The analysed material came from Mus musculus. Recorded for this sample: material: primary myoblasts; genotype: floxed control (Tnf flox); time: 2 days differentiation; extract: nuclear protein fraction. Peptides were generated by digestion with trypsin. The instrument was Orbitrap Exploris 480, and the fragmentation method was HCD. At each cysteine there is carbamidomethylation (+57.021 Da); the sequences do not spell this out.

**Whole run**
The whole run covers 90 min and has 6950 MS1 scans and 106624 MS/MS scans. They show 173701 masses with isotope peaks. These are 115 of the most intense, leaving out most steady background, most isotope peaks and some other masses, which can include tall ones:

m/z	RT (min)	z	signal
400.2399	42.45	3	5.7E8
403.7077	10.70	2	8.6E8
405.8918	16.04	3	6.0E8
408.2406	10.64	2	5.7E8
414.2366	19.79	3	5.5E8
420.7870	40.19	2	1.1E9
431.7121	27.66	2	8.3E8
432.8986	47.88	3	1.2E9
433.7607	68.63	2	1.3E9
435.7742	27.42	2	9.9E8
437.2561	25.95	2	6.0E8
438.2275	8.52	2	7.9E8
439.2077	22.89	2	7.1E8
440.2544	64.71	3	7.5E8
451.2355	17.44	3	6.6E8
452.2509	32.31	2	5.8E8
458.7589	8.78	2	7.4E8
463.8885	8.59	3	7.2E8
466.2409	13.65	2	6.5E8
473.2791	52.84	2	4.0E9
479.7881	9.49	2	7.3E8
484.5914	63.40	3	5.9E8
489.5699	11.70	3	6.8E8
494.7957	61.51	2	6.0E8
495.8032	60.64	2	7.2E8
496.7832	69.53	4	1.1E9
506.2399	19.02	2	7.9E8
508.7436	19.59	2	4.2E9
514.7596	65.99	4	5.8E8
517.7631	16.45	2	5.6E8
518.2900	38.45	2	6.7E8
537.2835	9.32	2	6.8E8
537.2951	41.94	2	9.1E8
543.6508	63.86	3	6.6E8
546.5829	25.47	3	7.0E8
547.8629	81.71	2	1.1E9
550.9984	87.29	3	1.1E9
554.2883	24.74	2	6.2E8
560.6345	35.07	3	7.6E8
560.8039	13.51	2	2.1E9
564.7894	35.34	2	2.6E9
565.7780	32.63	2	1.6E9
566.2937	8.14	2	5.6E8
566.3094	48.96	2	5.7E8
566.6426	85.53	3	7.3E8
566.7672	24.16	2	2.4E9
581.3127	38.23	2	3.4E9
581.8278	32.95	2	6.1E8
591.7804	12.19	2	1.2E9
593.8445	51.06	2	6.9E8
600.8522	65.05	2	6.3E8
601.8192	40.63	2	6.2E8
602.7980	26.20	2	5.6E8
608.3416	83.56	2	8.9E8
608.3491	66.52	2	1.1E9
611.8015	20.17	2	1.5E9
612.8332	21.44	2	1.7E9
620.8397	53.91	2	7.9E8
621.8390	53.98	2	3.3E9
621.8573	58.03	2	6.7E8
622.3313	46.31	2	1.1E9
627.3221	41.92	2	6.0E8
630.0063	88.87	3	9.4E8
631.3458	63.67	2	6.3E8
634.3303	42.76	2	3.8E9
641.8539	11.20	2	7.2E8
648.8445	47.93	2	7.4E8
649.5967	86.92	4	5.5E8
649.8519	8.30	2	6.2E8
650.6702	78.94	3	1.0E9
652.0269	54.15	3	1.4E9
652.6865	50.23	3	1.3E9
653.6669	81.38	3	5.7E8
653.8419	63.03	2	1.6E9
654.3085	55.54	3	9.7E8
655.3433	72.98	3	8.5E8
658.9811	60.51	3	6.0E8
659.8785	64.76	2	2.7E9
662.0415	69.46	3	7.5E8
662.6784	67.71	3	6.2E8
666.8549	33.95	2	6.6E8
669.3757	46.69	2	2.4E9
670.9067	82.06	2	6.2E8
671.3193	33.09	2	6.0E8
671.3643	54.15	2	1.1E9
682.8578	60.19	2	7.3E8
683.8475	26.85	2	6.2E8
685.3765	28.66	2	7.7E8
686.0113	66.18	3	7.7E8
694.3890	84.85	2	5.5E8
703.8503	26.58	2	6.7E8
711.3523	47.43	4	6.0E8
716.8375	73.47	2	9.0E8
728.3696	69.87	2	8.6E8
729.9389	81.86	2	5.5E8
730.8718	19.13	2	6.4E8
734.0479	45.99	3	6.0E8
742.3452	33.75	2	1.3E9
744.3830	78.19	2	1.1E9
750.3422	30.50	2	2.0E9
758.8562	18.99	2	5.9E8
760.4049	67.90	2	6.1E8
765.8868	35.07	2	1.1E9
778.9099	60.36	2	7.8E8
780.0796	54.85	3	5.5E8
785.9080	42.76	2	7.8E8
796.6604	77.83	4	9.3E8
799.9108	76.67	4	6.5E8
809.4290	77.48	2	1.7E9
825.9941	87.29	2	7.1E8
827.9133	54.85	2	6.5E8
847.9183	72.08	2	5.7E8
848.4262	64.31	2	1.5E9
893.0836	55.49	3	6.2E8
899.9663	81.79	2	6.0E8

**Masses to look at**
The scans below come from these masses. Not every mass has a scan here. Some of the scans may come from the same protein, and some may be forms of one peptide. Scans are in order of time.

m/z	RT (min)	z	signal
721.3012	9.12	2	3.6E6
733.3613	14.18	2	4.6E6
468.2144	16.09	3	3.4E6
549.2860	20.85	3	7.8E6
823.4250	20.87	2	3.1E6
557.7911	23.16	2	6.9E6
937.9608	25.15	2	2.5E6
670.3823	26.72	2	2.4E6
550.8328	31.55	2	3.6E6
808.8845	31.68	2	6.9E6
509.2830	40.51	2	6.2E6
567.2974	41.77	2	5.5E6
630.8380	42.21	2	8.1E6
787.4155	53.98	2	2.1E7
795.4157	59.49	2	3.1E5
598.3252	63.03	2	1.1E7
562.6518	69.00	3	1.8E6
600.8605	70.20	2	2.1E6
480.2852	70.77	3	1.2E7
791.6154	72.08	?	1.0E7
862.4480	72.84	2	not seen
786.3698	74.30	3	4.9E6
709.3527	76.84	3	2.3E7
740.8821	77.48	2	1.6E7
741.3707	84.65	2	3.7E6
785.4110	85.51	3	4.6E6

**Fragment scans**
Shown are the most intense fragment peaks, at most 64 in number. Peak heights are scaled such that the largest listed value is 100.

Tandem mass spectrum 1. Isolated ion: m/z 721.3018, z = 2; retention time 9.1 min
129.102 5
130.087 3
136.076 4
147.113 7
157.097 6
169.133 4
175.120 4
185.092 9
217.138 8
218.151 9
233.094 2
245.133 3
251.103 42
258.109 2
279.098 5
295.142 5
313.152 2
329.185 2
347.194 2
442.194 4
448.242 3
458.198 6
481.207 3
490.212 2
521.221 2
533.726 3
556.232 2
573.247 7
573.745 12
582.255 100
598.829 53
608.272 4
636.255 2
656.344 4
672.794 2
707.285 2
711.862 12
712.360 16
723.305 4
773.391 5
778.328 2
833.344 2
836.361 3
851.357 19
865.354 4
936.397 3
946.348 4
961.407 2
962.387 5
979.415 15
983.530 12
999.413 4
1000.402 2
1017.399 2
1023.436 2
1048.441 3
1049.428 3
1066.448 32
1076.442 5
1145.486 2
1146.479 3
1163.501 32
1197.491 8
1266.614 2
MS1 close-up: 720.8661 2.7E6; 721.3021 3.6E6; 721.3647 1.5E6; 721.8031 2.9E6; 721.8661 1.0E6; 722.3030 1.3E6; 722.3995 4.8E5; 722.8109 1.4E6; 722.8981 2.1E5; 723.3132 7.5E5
Fragment matches:
y1 147.113
y2 218.151
y3 347.194
y4 448.242
y5 608.272
y7 851.357
y8 979.415
y8(2+) 490.212
y9 1066.448
y9(2+) 533.726
y10 1163.501
y10(2+) 582.255
b2 279.098
y1-18 129.102
y1-17 130.087
y3-18 329.185
y7-18 833.344
y8-18 961.407
y8-17 962.387
y8-18(2+) 481.207
y9-18 1048.441
y9-17 1049.428
y10-18 1145.486
y10-17 1146.479
y10-18(2+) 573.247
y10-17(2+) 573.745
a2 251.103
int PS-28 157.097
int PS 185.092
int QE 258.109
int PSQ-18 295.142
int PSQ 313.152
int PSQE 442.194
immonium Y 136.076
Shortlist:
* DYPSQENCTEAK, very strong, 99%
Source protein: Microtubule-actin cross-linking factor 1, isoforms 1/2/3/4 (Macf1, Q9QXZ0)

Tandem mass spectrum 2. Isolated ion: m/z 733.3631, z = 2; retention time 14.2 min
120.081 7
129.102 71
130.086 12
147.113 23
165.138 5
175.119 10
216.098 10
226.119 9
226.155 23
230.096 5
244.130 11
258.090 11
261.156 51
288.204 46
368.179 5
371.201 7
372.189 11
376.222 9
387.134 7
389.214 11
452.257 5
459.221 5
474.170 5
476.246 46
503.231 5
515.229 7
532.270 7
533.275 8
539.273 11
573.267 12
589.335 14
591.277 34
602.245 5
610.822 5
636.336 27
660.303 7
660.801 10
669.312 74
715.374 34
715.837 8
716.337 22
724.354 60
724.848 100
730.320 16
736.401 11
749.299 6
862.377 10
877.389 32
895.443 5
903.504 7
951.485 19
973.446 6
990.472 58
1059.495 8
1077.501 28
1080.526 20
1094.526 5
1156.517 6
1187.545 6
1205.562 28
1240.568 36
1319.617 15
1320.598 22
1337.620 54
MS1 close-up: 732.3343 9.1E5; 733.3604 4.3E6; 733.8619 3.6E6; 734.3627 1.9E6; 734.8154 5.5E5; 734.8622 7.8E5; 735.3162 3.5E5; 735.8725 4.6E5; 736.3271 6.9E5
Fragment matches:
y1 147.113
y2 261.156
y3 389.214
y4 476.246
y5 589.335
y6 736.401
y8 951.485
y9 1080.526
y10 1240.568
y11 1337.620
y11(2+) 669.312
b2 226.155
b4 515.229
b6 730.320
b7 877.389
b8 990.472
b9 1077.501
b10 1205.562
b11 1319.617
b11(2+) 660.303
y1-18 129.102
y1-17 130.086
y2-17 244.130
y3-17 372.189
y4-17 459.221
y11-17 1320.598
y11-17(2+) 660.801
b3-18 368.179
b8-17 973.446
b9-18 1059.495
b10-18 1187.545
precursor-18(2+) 724.354
precursor-17(2+) 724.848
int SQ 216.098
int PC-28 230.096
int PC 258.090
int PCE 387.134
immonium F 120.081
Shortlist:
* KPCESQFLSQNK, very strong, 99%
Source protein: Microtubule-actin cross-linking factor 1, isoforms 1/2/3/4 (Macf1, Q9QXZ0)

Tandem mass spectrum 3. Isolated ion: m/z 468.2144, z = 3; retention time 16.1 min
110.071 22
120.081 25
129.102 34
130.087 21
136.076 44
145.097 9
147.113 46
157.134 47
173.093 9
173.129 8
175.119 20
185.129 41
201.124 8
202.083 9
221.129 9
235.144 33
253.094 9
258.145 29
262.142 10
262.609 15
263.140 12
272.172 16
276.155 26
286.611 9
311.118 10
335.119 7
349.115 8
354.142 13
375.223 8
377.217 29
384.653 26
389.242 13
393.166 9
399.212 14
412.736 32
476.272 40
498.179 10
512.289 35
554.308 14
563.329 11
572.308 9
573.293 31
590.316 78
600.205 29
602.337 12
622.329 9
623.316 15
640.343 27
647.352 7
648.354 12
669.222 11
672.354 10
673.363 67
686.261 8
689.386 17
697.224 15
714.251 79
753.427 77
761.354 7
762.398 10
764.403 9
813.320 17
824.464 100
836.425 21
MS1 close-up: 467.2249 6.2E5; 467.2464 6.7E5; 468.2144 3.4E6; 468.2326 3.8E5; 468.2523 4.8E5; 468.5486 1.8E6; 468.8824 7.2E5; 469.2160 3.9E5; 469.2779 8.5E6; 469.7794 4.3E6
Fragment matches:
y1 147.113
y2 276.155
y3 389.242
y4 476.272
y5 590.316
y6 689.386
b3 354.142
b5 600.205
b6 714.251
b7 813.320
y1-18 129.102
y1-17 130.087
y2-18 258.145
y5-18 572.308
y5-17 573.293
y6-17 672.354
b6-17 697.224
b6-17(2+) 349.115
a6 686.261
int HDMN 498.179
immonium H 110.071
Shortlist:
* SEHDMNVNSLEK, very strong, 99%
Source protein: Microtubule-actin cross-linking factor 1, isoforms 1/2/3/4 (Macf1, Q9QXZ0)

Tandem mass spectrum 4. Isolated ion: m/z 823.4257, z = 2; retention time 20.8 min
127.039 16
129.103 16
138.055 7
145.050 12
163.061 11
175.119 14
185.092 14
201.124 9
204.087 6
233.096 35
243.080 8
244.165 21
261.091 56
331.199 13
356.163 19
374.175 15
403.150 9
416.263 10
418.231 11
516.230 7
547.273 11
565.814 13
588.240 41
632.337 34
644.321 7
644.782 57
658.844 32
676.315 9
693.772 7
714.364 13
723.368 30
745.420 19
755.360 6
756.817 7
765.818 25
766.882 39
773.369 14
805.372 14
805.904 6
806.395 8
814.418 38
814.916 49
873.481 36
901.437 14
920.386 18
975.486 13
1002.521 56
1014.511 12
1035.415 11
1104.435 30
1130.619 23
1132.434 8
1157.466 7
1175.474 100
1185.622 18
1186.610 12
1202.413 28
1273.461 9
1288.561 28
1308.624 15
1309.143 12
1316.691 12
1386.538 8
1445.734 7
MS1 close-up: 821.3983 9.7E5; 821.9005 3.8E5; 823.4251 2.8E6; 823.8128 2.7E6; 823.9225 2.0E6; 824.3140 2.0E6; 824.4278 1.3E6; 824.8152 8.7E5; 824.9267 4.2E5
Fragment matches:
y1 175.119
y3 416.263
y5 632.337
y6 745.420
y7 873.481
y8 1002.521
y9 1130.619
y9(2+) 565.814
y11 1316.691
y11(2+) 658.844
y12 1445.734
y12(2+) 723.368
y13(2+) 766.882
b2 201.124
b5 516.230
b6 644.321
b7 773.369
b8 901.437
b9 1014.511
y12-18(2+) 714.364
b7-18 755.360
precursor-18(2+) 814.418
precursor-17(2+) 814.916
int SEGE 403.150
Shortlist:
* LSEGEKEQISEQLR, very strong, 99%
Source protein: Microtubule-actin cross-linking factor 1, isoforms 1/2/3/4 (Macf1, Q9QXZ0)

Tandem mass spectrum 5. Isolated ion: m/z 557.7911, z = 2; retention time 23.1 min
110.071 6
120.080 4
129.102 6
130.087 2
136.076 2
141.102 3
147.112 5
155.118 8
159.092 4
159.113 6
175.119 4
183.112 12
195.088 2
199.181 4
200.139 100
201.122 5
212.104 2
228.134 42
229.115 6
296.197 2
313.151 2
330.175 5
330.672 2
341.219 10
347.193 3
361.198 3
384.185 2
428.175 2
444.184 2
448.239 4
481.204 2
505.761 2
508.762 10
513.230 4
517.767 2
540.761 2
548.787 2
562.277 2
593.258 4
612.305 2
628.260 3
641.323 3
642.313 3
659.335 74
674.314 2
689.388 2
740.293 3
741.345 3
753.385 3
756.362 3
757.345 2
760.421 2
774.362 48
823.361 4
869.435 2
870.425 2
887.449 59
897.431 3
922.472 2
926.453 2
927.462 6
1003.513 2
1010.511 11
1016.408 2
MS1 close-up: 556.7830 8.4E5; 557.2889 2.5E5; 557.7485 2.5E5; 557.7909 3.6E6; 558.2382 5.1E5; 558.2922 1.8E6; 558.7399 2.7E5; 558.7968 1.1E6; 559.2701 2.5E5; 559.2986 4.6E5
Fragment matches:
y1 147.112
y3 347.193
y4 448.239
y5 562.277
y6 659.335
y6(2+) 330.175
y7 774.362
y8 887.449
b2 228.134
b3 341.219
y1-18 129.102
y1-17 130.087
y6-18 641.323
y6-17 642.313
y7-17 757.345
y8-18 869.435
y8-17 870.425
a2 200.139
precursor-18(2+) 548.787
int PN 212.104
int PNT 313.151
int PNTA 384.185
int DPNT 428.175
int PNTAE 513.230
Shortlist:
* NLIDPNTAEK, very strong, 99%
Source protein: Microtubule-actin cross-linking factor 1, isoforms 1/2/3/4 (Macf1, Q9QXZ0)

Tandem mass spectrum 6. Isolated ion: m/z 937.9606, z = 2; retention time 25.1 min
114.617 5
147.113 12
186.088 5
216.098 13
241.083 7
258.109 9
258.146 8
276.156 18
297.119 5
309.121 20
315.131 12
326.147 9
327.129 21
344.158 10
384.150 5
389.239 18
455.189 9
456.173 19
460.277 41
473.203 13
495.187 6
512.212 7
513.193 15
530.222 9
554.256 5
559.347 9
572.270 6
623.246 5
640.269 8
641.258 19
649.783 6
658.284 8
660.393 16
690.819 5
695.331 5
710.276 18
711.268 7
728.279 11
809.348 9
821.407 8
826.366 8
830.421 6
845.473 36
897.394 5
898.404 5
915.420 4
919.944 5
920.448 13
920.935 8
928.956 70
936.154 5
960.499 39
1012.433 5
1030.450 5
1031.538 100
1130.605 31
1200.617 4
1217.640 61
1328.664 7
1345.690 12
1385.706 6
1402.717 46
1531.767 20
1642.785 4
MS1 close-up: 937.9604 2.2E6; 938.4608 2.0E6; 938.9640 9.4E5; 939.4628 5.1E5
Fragment matches:
y1 147.113
y2 276.156
y3 389.239
y4 460.277
y5 559.347
y6 660.393
y8 845.473
y9 960.499
y10 1031.538
y11 1130.605
y12 1217.640
y13 1345.690
y14 1402.717
y15 1531.767
y16(2+) 830.421
b2 216.098
b3 344.158
b4 473.203
b5 530.222
b6 658.284
b9 915.420
b10 1030.450
y2-18 258.146
y12-17 1200.617
y13-17 1328.664
y14-17 1385.706
y16-17 1642.785
y16-18(2+) 821.407
b3-18 326.147
b3-17 327.129
b4-18 455.189
b4-17 456.173
b5-18 512.212
b5-17 513.193
b6-18 640.269
b6-17 641.258
b7-17 728.279
b8-18 826.366
b10-18 1012.433
precursor-18(2+) 928.956
int GQ 186.088
int QE 258.109
int QEG-18 297.119
int QEG 315.131
Shortlist:
* QSQEGQSVADGQTVALEK, very strong, 99%
Source protein: Microtubule-actin cross-linking factor 1, isoforms 1/2/3/4 (Macf1, Q9QXZ0)

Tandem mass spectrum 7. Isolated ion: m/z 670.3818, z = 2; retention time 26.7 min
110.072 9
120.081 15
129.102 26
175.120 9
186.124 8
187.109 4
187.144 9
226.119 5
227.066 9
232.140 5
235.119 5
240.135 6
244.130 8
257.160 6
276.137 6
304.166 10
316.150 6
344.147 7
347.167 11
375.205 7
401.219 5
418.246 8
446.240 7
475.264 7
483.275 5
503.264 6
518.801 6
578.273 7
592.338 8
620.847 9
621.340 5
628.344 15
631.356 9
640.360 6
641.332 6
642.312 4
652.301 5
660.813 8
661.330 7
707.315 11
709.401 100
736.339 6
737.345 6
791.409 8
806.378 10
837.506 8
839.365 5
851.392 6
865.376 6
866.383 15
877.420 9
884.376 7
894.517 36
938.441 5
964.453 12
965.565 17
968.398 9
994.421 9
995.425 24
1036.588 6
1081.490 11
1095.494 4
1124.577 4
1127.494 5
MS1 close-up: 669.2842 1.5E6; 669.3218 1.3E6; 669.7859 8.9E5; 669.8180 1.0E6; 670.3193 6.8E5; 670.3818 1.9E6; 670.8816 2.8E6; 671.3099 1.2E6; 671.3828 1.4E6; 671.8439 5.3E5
Fragment matches:
y1 175.120
y7 709.401
y8 837.506
y9 894.517
y10 965.565
y10(2+) 483.275
y11 1036.588
y11(2+) 518.801
y12(2+) 592.338
y13(2+) 620.847
b3 304.166
b4 375.205
b5 446.240
b6 503.264
b7 631.356
a2 129.102
a5 418.246
a6 475.264
int GK 186.124
int VS 187.109
int VSG-18 226.119
int VSG 244.130
int AGK 257.160
int GFA 276.137
immonium F 120.081
Shortlist:
* VGFAAGKPPVSGPR, very strong, 99%
Source protein: Microtubule-actin cross-linking factor 1, isoforms 1/2/3/4 (Macf1, Q9QXZ0)

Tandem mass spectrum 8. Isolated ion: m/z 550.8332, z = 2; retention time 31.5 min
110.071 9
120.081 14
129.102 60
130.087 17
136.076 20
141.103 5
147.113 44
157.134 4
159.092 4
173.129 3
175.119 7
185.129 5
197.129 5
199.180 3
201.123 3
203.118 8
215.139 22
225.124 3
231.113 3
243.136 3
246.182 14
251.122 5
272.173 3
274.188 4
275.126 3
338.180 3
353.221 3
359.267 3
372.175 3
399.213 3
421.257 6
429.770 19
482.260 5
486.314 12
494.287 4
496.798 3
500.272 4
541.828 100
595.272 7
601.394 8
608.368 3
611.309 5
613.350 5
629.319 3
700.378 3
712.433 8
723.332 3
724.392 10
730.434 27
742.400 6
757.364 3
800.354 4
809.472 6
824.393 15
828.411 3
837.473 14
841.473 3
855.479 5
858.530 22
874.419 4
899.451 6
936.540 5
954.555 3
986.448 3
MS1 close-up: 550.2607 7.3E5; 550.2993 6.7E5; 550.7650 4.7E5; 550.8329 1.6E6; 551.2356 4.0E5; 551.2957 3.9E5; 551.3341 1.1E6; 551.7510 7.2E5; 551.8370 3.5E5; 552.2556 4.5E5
Fragment matches:
y1 147.113
y2 246.182
y3 359.267
y5 601.394
y6 730.434
y7 858.530
y7(2+) 429.770
y8(2+) 486.314
b2 243.136
b4 500.272
b5 629.319
b6 742.400
b7 855.479
b8 954.555
y1-18 129.102
y1-17 130.087
y6-18 712.433
y7-17(2+) 421.257
b2-18 225.124
b3-18 353.221
b4-18 482.260
b5-18 611.309
b6-18 724.392
b7-18 837.473
b8-18 936.540
a2 215.139
precursor-18(2+) 541.828
int EEL 372.175
Shortlist:
* ELKEELLVK, very strong, 99%
Source protein: Microtubule-actin cross-linking factor 1, isoforms 1/2/3/4 (Macf1, Q9QXZ0)

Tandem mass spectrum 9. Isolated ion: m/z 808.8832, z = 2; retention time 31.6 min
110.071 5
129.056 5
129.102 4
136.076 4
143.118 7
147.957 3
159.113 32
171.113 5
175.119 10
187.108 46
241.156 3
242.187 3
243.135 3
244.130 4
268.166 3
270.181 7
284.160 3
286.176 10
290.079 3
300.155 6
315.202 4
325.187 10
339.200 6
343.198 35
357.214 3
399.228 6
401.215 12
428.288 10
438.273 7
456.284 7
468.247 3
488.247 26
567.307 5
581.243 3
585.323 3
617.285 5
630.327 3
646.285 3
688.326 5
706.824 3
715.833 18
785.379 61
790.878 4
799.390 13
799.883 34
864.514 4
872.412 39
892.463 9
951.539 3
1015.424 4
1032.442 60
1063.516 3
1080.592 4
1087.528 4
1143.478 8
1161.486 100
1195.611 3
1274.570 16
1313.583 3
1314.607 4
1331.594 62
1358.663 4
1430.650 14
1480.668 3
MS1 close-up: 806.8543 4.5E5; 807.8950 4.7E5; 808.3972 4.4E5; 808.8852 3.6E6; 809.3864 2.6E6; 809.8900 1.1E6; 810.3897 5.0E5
Fragment matches:
y1 175.119
y3 401.215
y4 488.247
y5 617.285
y6 688.326
y7 785.379
y8 872.412
y9 1032.442
y10 1161.486
y10(2+) 581.243
y11 1274.570
y12 1331.594
y13 1430.650
y13(2+) 715.833
b2 187.108
b3 286.176
b4 343.198
b5 456.284
b6 585.323
y9-17 1015.424
y10-18 1143.478
y13-18(2+) 706.824
b3-18 268.166
b4-18 325.187
b5-18 438.273
a2 159.113
a4 315.202
a5 428.288
precursor-18(2+) 799.883
int GI-28 143.118
int GI 171.113
int IE 243.135
int VGI 270.181
int EC 290.079
int GIE 300.155
Shortlist:
* SVVGIECSPAESPER, very strong, 99%
Source protein: Microtubule-actin cross-linking factor 1, isoforms 1/2/3/4 (Macf1, Q9QXZ0)

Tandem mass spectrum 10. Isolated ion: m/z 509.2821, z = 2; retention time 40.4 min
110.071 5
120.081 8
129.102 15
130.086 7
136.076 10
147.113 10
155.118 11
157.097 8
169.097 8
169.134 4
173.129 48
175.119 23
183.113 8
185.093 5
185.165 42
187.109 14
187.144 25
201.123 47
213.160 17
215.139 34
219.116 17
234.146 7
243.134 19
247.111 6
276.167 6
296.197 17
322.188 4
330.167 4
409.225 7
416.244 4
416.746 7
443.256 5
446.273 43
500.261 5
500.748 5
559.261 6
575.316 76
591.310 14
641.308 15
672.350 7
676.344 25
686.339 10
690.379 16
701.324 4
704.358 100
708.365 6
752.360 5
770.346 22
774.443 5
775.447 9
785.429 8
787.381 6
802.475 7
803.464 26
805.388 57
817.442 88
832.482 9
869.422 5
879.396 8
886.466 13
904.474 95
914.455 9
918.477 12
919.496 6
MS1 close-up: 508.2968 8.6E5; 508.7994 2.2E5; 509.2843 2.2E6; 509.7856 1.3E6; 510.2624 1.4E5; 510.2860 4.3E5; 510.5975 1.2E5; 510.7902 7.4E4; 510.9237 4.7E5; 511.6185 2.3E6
Fragment matches:
y1 175.119
y2 276.167
y4 446.273
y5 575.316
y6 704.358
y7 817.442
y7(2+) 409.225
y8 904.474
b2 201.123
y8-18 886.466
b2-18 183.113
b3-18 296.197
a2 173.129
int LT-28 187.144
int LT 215.139
int LE 243.134
int SLE 330.167
Shortlist:
* LSLEEGLTR, very strong, 99%
Source protein: Microtubule-actin cross-linking factor 1, isoforms 1/2/3/4 (Macf1, Q9QXZ0)

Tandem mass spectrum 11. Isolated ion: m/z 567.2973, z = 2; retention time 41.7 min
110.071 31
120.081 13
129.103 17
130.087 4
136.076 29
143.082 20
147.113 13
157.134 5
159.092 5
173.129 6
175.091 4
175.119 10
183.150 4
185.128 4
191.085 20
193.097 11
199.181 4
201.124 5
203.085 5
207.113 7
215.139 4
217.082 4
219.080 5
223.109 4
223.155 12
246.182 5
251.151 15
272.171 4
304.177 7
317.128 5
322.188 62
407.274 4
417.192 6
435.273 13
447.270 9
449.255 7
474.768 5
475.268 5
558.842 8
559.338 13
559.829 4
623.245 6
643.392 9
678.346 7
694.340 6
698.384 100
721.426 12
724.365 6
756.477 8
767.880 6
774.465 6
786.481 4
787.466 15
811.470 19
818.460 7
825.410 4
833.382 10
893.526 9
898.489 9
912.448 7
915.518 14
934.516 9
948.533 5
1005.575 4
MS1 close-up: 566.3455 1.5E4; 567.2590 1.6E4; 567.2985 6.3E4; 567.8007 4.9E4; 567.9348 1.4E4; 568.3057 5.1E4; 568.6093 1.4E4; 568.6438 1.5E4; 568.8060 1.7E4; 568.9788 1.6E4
Fragment matches:
y1 147.113
y2 246.182
y7 787.466
y8 915.518
b2 219.080
y1-18 129.103
y1-17 130.087
y8-17 898.489
y8-18(2+) 449.255
a2 191.085
Shortlist:
* SMQDAELLVK, strong, 90%
Source protein: Microtubule-actin cross-linking factor 1, isoforms 1/2/3/4 (Macf1, Q9QXZ0)

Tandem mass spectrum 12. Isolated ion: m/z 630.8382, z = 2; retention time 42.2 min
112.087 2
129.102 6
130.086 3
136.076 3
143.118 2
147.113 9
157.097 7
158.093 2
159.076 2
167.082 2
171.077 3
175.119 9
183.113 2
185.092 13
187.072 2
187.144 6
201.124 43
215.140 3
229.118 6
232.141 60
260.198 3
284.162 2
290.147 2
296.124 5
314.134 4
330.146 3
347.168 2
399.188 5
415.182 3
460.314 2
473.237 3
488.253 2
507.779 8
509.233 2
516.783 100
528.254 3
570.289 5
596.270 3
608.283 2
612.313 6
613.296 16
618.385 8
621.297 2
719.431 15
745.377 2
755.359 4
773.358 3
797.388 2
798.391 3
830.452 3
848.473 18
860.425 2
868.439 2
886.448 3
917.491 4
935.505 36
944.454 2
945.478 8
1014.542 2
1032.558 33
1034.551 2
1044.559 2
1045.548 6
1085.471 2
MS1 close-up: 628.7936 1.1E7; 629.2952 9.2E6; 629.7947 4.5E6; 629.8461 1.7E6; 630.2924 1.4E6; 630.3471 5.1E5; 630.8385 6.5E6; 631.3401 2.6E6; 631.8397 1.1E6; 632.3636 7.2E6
Fragment matches:
y1 147.113
y2 260.198
y4 460.314
y6 618.385
y7 719.431
y8 848.473
y9 935.505
y10 1032.558
y10(2+) 516.783
b2 229.118
y1-18 129.102
y1-17 130.086
y9-18 917.491
y10-18 1014.542
y10-18(2+) 507.779
a2 201.124
int PS-28 157.097
int TG 159.076
int PS-18 167.082
int PS 185.092
int PSE-18 296.124
int PSE 314.134
int PSET 415.182
Shortlist:
* DIPSETGTSLIK, very strong, 99%
Source protein: Microtubule-actin cross-linking factor 1, isoforms 1/2/3/4 (Macf1, Q9QXZ0)

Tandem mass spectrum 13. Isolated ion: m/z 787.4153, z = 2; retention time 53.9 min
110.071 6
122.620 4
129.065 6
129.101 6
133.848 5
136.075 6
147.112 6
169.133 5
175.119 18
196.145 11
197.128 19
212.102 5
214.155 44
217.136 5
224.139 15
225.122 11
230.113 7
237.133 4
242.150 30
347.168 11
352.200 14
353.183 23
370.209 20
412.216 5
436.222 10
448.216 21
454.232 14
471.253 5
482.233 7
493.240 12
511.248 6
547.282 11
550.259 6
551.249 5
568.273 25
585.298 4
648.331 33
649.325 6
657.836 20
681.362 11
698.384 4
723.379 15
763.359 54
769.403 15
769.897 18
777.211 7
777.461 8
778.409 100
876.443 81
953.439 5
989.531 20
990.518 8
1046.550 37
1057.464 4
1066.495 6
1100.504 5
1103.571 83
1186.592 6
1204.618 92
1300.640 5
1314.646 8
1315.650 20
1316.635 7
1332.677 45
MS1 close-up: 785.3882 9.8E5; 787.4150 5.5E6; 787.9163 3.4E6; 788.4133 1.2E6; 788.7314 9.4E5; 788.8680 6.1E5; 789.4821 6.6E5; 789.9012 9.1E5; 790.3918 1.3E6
Fragment matches:
y1 175.119
y3 347.168
y4 448.216
y5 547.282
y6 648.331
y7 763.359
y8 876.443
y9 989.531
y10 1046.550
y11 1103.571
y12 1204.618
y13 1332.677
y14(2+) 723.379
b2 242.150
b3 370.209
b4 471.253
b6 585.298
b7 698.384
y13-17 1315.650
y13-18(2+) 657.836
b2-18 224.139
b2-17 225.122
b3-18 352.200
b3-17 353.183
b4-17 454.232
b5-17 511.248
b6-17 568.273
b7-17 681.362
a2 214.155
precursor-18(2+) 778.409
int QT-18 212.102
int QT 230.113
Shortlist:
* QLQTGGIIDTVTGDR, very strong, 99%
Source protein: Microtubule-actin cross-linking factor 1, isoforms 1/2/3/4 (Macf1, Q9QXZ0)

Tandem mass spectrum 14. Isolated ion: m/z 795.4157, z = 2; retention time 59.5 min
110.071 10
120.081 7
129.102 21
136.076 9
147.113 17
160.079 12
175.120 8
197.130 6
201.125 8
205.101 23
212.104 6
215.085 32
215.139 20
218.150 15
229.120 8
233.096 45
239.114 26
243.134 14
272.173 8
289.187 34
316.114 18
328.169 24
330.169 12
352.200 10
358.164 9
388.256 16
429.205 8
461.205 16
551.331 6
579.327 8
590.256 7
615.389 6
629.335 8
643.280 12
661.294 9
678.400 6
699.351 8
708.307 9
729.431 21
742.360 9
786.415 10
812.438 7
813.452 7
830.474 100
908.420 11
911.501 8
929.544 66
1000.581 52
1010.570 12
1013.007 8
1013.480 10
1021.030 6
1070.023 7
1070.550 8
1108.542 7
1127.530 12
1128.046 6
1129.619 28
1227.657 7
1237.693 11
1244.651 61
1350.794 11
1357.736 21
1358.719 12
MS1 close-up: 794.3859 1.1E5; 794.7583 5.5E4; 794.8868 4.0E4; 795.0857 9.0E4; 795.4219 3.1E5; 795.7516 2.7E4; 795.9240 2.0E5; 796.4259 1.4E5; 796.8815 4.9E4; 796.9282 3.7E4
Fragment matches:
y1 147.113
y2 218.150
y3 289.187
y4 388.256
y6 615.389
y7 729.431
y8 830.474
y9 929.544
y10 1000.581
y11 1129.619
y12 1244.651
y13 1357.736
b2 233.096
b4 461.205
b5 590.256
b6 661.294
y1-18 129.102
y2-17 201.125
y8-17 813.452
b2-18 215.085
b3-18 328.169
b6-18 643.280
a2 205.101
precursor-18(2+) 786.415
int TI-18 197.130
int TI 215.139
int ID 229.120
int DEA 316.114
int TID 330.169
int IDE 358.164
Shortlist:
* MTIDEAVTNNLVAAK, very strong, 99%
Source protein: Microtubule-actin cross-linking factor 1, isoforms 1/2/3/4 (Macf1, Q9QXZ0)

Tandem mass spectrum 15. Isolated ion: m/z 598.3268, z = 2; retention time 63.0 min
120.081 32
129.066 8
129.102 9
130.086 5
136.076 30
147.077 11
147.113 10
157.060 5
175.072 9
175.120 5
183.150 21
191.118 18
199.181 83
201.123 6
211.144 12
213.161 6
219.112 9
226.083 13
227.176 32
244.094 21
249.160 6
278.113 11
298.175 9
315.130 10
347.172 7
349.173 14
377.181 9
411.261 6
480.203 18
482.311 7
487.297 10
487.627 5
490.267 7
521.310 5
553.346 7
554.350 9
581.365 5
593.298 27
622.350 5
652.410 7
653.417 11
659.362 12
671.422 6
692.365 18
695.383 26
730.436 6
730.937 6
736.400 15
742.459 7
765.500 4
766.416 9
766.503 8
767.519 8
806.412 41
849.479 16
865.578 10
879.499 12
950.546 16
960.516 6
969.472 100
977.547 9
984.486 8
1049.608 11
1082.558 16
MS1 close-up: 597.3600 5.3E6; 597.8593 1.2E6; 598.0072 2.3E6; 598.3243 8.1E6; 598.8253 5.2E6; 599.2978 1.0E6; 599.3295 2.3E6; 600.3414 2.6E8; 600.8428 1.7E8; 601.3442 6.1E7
Fragment matches:
y1 147.113
y3 349.173
y5 593.298
y6 692.365
y7 806.412
y8 969.472
y9 1082.558
b2 227.176
y1-18 129.102
y1-17 130.086
a2 199.181
int VL 213.161
int YN 278.113
int YNV 377.181
int LYNV 490.267
immonium Y 136.076
Shortlist:
* LLYNVLMSDK, very strong, 99%
Source protein: Microtubule-actin cross-linking factor 1, isoforms 1/2/3/4 (Macf1, Q9QXZ0)
Another precursor seems to contribute: SSSAPLSLVALAPHSVQK, 3+, precursor 598.00. Ions: b2 175.072, y6 695.383, y7 766.416, y8 879.499, y9 950.546, y10 1049.608

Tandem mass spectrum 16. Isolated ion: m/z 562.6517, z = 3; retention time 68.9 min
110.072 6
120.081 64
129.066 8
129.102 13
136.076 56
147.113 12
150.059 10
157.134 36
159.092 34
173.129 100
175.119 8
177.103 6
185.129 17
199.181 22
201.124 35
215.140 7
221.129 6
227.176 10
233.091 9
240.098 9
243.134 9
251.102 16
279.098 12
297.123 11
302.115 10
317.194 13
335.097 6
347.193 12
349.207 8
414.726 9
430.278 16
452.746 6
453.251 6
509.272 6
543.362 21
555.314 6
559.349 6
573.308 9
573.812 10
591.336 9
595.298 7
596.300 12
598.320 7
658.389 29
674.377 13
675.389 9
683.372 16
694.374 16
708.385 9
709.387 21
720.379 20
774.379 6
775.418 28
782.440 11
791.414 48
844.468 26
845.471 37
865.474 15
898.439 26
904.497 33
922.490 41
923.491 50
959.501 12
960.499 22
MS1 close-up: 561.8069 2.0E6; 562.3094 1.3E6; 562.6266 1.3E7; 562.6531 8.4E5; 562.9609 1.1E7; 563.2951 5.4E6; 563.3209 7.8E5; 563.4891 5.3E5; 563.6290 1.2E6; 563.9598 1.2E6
Fragment matches:
y1 147.113
y3 349.207
y5 591.336
y6 720.379
y7 791.414
y8 904.497
b2 185.129
b5 555.314
b6 683.372
b7 782.440
y1-18 129.102
a2 157.134
Shortlist:
* AILEQQVLAEELTTK, very strong, 99%
Source protein: Microtubule-actin cross-linking factor 1, isoforms 1/2/3/4 (Macf1, Q9QXZ0)
Another precursor seems to contribute: YDWDLLAAR, 2+, precursor 561.79. Ions: y1 175.119, b2 279.098, y3 317.194, y4 430.278, y5 543.362, y6 658.389, y7 844.468, y8 959.501

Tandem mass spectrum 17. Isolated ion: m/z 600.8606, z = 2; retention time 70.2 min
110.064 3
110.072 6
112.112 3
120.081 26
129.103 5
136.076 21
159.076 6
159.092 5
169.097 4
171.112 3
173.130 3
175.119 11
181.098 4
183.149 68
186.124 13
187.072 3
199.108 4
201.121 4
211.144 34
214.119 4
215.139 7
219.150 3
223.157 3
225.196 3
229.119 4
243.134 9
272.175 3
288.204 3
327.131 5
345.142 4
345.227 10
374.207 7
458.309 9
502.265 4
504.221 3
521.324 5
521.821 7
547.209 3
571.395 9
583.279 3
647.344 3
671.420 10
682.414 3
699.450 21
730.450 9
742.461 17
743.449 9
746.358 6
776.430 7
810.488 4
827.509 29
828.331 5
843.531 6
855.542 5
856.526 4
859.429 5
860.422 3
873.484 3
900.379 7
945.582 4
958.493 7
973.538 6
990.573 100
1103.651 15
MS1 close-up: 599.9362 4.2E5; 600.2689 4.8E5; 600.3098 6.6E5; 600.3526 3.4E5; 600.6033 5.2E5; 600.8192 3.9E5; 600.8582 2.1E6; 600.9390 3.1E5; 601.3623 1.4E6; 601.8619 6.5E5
Fragment matches:
y1 175.119
y2 288.204
y3 345.227
y4 458.309
y5 571.395
y6 699.450
y7 827.509
y8 990.573
y9 1103.651
b2 211.144
b3 374.207
b4 502.265
y6-17 682.414
y7-17 810.488
y8-17 973.538
a2 183.149
int LG 171.112
immonium Y 136.076
Shortlist:
* PIYQQLLGLR, very strong, 99%
Source protein: Microtubule-actin cross-linking factor 1, isoforms 1/2/3/4 (Macf1, Q9QXZ0)

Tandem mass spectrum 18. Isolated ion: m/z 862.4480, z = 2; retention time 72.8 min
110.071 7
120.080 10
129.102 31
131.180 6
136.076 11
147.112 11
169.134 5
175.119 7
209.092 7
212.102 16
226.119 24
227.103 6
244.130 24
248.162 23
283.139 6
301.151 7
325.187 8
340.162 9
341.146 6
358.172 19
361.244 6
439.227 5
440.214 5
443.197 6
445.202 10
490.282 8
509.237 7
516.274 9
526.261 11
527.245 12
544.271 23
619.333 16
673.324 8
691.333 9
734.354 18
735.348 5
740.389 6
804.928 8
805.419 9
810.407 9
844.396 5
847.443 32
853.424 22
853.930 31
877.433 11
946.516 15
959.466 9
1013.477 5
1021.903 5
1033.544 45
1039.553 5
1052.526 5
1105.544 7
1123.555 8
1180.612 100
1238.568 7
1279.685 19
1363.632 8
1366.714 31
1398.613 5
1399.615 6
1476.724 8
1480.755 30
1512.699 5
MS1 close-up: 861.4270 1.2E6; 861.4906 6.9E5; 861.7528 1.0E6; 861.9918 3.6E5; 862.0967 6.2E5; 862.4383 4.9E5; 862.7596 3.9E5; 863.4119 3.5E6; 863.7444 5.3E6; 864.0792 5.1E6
Fragment matches:
y1 147.112
y2 248.162
y3 361.244
y4 490.282
y5 619.333
y6 734.354
y7 847.443
y8 946.516
y9 1033.544
y10 1180.612
y11 1279.685
y12 1366.714
y13 1480.755
y14(2+) 804.928
b2 244.130
b3 358.172
b4 445.202
b5 544.271
b6 691.333
b8 877.433
b8(2+) 439.227
b10 1105.544
b12 1363.632
b13 1476.724
y1-18 129.102
b2-18 226.119
b2-17 227.103
b3-18 340.162
b3-17 341.146
b5-18 526.261
b5-17 527.245
b6-18 673.324
precursor-18(2+) 853.424
precursor-17(2+) 853.930
int NSV-18 283.139
int NSV 301.151
immonium F 120.080
Shortlist:
* DKNSVFSVLDEEITK, strong, 90%
Source protein: Microtubule-actin cross-linking factor 1, isoforms 1/2/3/4 (Macf1, Q9QXZ0)

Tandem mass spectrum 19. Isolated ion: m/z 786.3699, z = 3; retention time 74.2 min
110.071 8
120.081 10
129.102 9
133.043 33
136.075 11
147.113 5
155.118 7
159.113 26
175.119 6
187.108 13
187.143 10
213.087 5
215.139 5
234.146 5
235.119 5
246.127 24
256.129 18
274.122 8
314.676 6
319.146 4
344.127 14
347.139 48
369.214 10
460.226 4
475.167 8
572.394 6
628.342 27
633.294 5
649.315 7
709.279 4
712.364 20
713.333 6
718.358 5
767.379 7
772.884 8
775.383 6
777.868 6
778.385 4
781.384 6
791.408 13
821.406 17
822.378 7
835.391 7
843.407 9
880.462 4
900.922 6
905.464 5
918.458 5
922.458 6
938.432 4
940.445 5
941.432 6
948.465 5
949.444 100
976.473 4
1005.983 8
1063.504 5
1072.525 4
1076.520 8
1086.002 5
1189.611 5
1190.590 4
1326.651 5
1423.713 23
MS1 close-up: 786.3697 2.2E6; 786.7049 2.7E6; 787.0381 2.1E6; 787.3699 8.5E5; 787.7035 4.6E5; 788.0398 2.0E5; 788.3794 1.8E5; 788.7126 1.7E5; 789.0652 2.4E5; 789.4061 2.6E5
Fragment matches:
y1 147.113
y2 234.146
y4(2+) 246.127
y6 649.315
y8 835.391
y9 948.465
y10 1076.520
y11 1189.611
y12 1326.651
y13 1423.713
y13(2+) 712.364
y15(2+) 843.407
y16(2+) 900.922
y17(2+) 949.444
y18(2+) 1005.983
y19(2+) 1086.002
b2 187.108
b3 347.139
b4 460.226
y1-18 129.102
y17-18(2+) 940.445
a2 159.113
a3 319.146
int PD 213.087
int PH 235.119
int CI 274.122
int PDM 344.127
int PDMM 475.167
int PDMMPH 709.279
immonium H 110.071
immonium C(cam) 133.043
Shortlist:
* SVCIPDMMPHIQLADSAEQSK, very strong, 99%
Source protein: Microtubule-actin cross-linking factor 1, isoforms 1/2/3/4 (Macf1, Q9QXZ0)

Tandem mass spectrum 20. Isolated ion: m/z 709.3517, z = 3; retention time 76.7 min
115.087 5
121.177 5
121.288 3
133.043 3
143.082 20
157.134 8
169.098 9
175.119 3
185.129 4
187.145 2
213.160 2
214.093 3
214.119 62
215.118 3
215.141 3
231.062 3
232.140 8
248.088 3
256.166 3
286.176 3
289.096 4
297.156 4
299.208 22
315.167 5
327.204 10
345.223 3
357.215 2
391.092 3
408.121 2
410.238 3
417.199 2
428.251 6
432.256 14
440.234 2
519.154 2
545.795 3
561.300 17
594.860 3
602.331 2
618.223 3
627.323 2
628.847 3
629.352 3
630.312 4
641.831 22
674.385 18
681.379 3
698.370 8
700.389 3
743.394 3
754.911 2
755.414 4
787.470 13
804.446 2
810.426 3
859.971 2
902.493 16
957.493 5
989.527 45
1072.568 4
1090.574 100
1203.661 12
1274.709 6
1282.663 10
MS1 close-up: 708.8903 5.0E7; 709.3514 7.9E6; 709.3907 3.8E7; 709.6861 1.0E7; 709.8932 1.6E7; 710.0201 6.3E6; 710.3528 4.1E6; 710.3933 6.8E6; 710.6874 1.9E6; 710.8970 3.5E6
Fragment matches:
y1 175.119
y3 440.234
y5 681.379
y6 810.426
y7 957.493
y10 1282.663
y10(2+) 641.831
y11(2+) 698.370
y12(2+) 754.911
y13(2+) 804.446
b2 231.062
b3 391.092
b4 519.154
b5 618.223
y14-17(2+) 859.971
immonium C(cam) 133.043
y12(2+) isotope 755.414
Shortlist:
* DDCQVILPEVFEIQHQR, strong, 90%
Source protein: Microtubule-actin cross-linking factor 1, isoforms 1/2/3/4 (Macf1, Q9QXZ0)
Another precursor seems to contribute: AAAITSDLLESLGR, 2+, precursor 708.89. Ions: b2 143.082, b3 214.119, y2 232.140, b4 327.204, y3 345.223, b5 428.251, y4 432.256, y5 561.300, b7 630.312, y6 674.385, b8 743.394, y7 787.470, y8 902.493, y9 989.527, y10 1090.574, y11 1203.661

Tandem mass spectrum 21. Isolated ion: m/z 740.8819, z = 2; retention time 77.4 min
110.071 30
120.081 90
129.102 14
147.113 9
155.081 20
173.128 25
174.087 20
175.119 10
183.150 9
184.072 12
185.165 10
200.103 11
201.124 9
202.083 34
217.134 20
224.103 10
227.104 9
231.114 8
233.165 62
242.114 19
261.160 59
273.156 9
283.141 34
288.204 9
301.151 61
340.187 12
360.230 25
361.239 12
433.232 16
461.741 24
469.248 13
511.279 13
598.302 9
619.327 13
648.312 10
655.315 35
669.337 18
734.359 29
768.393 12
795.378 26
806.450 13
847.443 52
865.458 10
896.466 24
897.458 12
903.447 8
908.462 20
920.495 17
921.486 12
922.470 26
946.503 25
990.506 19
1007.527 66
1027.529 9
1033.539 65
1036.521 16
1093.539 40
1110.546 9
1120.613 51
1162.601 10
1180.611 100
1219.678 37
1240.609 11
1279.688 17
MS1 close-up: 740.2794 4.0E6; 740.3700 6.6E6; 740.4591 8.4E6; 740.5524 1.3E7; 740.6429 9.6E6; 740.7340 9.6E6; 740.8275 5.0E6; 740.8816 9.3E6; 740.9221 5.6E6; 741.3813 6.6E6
Relative to scan 18, the neutral mass is about 243.13 Da lighter. The peaks in common include that scan's y1, y5, y6, y7, y8, y9, y10 and y11.
Fragment matches:
y1 147.113
y5 619.327
y6 734.359
y7 847.443
y8 946.503
y9 1033.539
y10 1180.611
y11 1279.688
b2 202.083
b3 301.151
y1-18 129.102
y10-18 1162.601
b2-18 184.072
b3-18 283.141
a2 174.087
a3 273.156
immonium F 120.081
Shortlist:
* NSVFSVLDEEITK, very strong, 99%
Source protein: Microtubule-actin cross-linking factor 1, isoforms 1/2/3/4 (Macf1, Q9QXZ0)
Another precursor seems to contribute: FIVLSNNYLQIR, 2+, precursor 740.42. Ions: y1 175.119, b2 261.160, y2 288.204, b3 360.230, y6 806.450, y7 920.495, y8 1007.527, y9 1120.613, y10 1219.678

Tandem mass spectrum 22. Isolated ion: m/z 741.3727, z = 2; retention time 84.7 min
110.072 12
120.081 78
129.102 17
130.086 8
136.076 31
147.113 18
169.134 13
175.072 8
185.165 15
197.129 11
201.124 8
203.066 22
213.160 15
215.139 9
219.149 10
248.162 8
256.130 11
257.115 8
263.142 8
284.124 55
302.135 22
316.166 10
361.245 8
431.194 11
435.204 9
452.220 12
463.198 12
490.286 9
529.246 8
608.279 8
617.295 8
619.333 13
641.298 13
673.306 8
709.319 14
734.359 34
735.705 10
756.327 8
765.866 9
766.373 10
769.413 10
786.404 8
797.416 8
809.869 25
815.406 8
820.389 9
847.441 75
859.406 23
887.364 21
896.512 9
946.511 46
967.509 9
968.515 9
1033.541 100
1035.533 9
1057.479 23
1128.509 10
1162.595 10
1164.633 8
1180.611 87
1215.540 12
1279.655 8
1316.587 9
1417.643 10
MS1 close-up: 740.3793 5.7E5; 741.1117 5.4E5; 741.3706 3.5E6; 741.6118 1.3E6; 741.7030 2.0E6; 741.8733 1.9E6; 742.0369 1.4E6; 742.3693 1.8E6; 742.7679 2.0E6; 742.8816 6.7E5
Relative to scan 21, this peptide measures about 0.98 Da heavier. The peaks in common include that scan's y1, y5, y6, y7, y8, y9 and y10. Shifted by that mass: that scan's b2 to 203.066, b3 to 302.135.
Fragment matches:
y1 147.113
y2 248.162
y3 361.245
y4 490.286
y5 619.333
y6 734.359
y7 847.441
y8 946.511
y9 1033.541
y10 1180.611
b2 203.066
b3 302.135
y1-18 129.102
y1-17 130.086
y10-18 1162.595
b3-18 284.124
b4-18 431.194
b6-18 617.295
a2 175.072
int VL-28 185.165
int IT-18 197.129
int VL 213.160
int IT 215.139
immonium F 120.081
Shortlist:
* N[Deamidated]SVFSVLDEEITK, very strong, 98%
Source protein: Microtubule-actin cross-linking factor 1, isoforms 1/2/3/4 (Macf1, Q9QXZ0)

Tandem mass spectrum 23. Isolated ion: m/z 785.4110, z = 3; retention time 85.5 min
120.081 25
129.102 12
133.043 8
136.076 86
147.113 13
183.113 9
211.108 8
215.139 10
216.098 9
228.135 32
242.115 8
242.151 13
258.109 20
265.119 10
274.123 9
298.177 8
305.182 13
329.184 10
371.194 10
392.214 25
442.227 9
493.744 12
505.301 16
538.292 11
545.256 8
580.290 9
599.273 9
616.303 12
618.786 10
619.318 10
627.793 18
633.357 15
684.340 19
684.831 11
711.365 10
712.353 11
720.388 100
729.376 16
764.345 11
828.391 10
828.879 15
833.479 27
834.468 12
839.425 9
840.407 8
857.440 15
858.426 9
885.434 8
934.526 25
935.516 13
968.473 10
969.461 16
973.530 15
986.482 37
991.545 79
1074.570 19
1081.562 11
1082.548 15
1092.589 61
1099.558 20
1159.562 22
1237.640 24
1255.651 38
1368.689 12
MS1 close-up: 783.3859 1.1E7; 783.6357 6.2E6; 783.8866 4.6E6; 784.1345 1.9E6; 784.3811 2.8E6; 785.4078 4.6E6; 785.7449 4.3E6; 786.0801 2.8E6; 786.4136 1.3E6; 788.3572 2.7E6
Fragment matches:
y1 147.113
y3 305.182
y4 392.214
y5 505.301
y6 633.357
y7 720.388
y8 833.479
y9 934.526
y10 991.545
y11 1092.589
y12 1255.651
b2 228.135
b3 329.184
b5 545.256
b6 616.303
b7 729.376
b8 857.440
b9 986.482
b10 1099.558
y1-18 129.102
y10-18 973.530
y11-18 1074.570
y11-17(2+) 538.292
y12-18 1237.640
y12-18(2+) 619.318
b2-17 211.108
b6-17 599.273
b7-18 711.365
b7-17 712.353
b8-18 839.425
b8-17 840.407
b9-18 968.473
b9-17 969.461
b10-18 1081.562
b10-17 1082.548
int TI 215.139
int NT 216.098
int LQ 242.151
int QE 258.109
int YT 265.119
int LQE 371.194
int EALQ 442.227
immonium Y 136.076
Shortlist:
* LNTSEALQELYTGTISQISSAK, very strong, 99%
Source protein: Microtubule-actin cross-linking factor 1, isoforms 1/2/3/4 (Macf1, Q9QXZ0)

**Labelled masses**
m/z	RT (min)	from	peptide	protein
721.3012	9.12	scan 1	DYPSQENCTEAK	Macf1
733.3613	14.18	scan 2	KPCESQFLSQNK	Macf1
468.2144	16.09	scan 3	SEHDMNVNSLEK	Macf1
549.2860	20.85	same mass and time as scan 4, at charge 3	LSEGEKEQISEQLR	Macf1
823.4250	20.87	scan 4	LSEGEKEQISEQLR	Macf1
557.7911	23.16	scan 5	NLIDPNTAEK	Macf1
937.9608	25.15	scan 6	QSQEGQSVADGQTVALEK	Macf1
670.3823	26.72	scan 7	VGFAAGKPPVSGPR	Macf1
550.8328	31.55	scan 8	ELKEELLVK	Macf1
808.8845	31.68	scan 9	SVVGIECSPAESPER	Macf1
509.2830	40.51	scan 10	LSLEEGLTR	Macf1
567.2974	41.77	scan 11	SMQDAELLVK	Macf1
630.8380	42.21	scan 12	DIPSETGTSLIK	Macf1
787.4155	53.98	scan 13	QLQTGGIIDTVTGDR	Macf1
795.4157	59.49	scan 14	MTIDEAVTNNLVAAK	Macf1
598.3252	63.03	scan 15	LLYNVLMSDK	Macf1
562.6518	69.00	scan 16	AILEQQVLAEELTTK	Macf1
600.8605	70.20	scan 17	PIYQQLLGLR	Macf1
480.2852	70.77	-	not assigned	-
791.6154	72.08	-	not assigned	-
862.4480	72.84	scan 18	DKNSVFSVLDEEITK	Macf1
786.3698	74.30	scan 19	SVCIPDMMPHIQLADSAEQSK	Macf1
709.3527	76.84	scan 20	DDCQVILPEVFEIQHQR	Macf1
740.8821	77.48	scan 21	NSVFSVLDEEITK	Macf1
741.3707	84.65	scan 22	N[Deamidated]SVFSVLDEEITK	Macf1
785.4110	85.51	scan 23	LNTSEALQELYTGTISQISSAK	Macf1

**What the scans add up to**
- Scans 1, 2, 3, 4, 5, 6, 7, 8, 9, 10, 11, 12, 13, 14, 15, 16, 17, 18, 19, 20, 21, 22 and 23: 22 peptides of Microtubule-actin cross-linking factor 1, isoforms 1/2/3/4 (Macf1, Q9QXZ0). These scans cover residues 1165-1174, 1209-1223, 1463-1477, 1499-1512, 1598-1606, 1612-1621, 1703-1712, 1812-1841, 1924-1958, 2001-2039, 2043-2066, 2070-2084, 2177-2188, 2210-2230, 2235-2252 and 2349-2358 of its 7354 residues.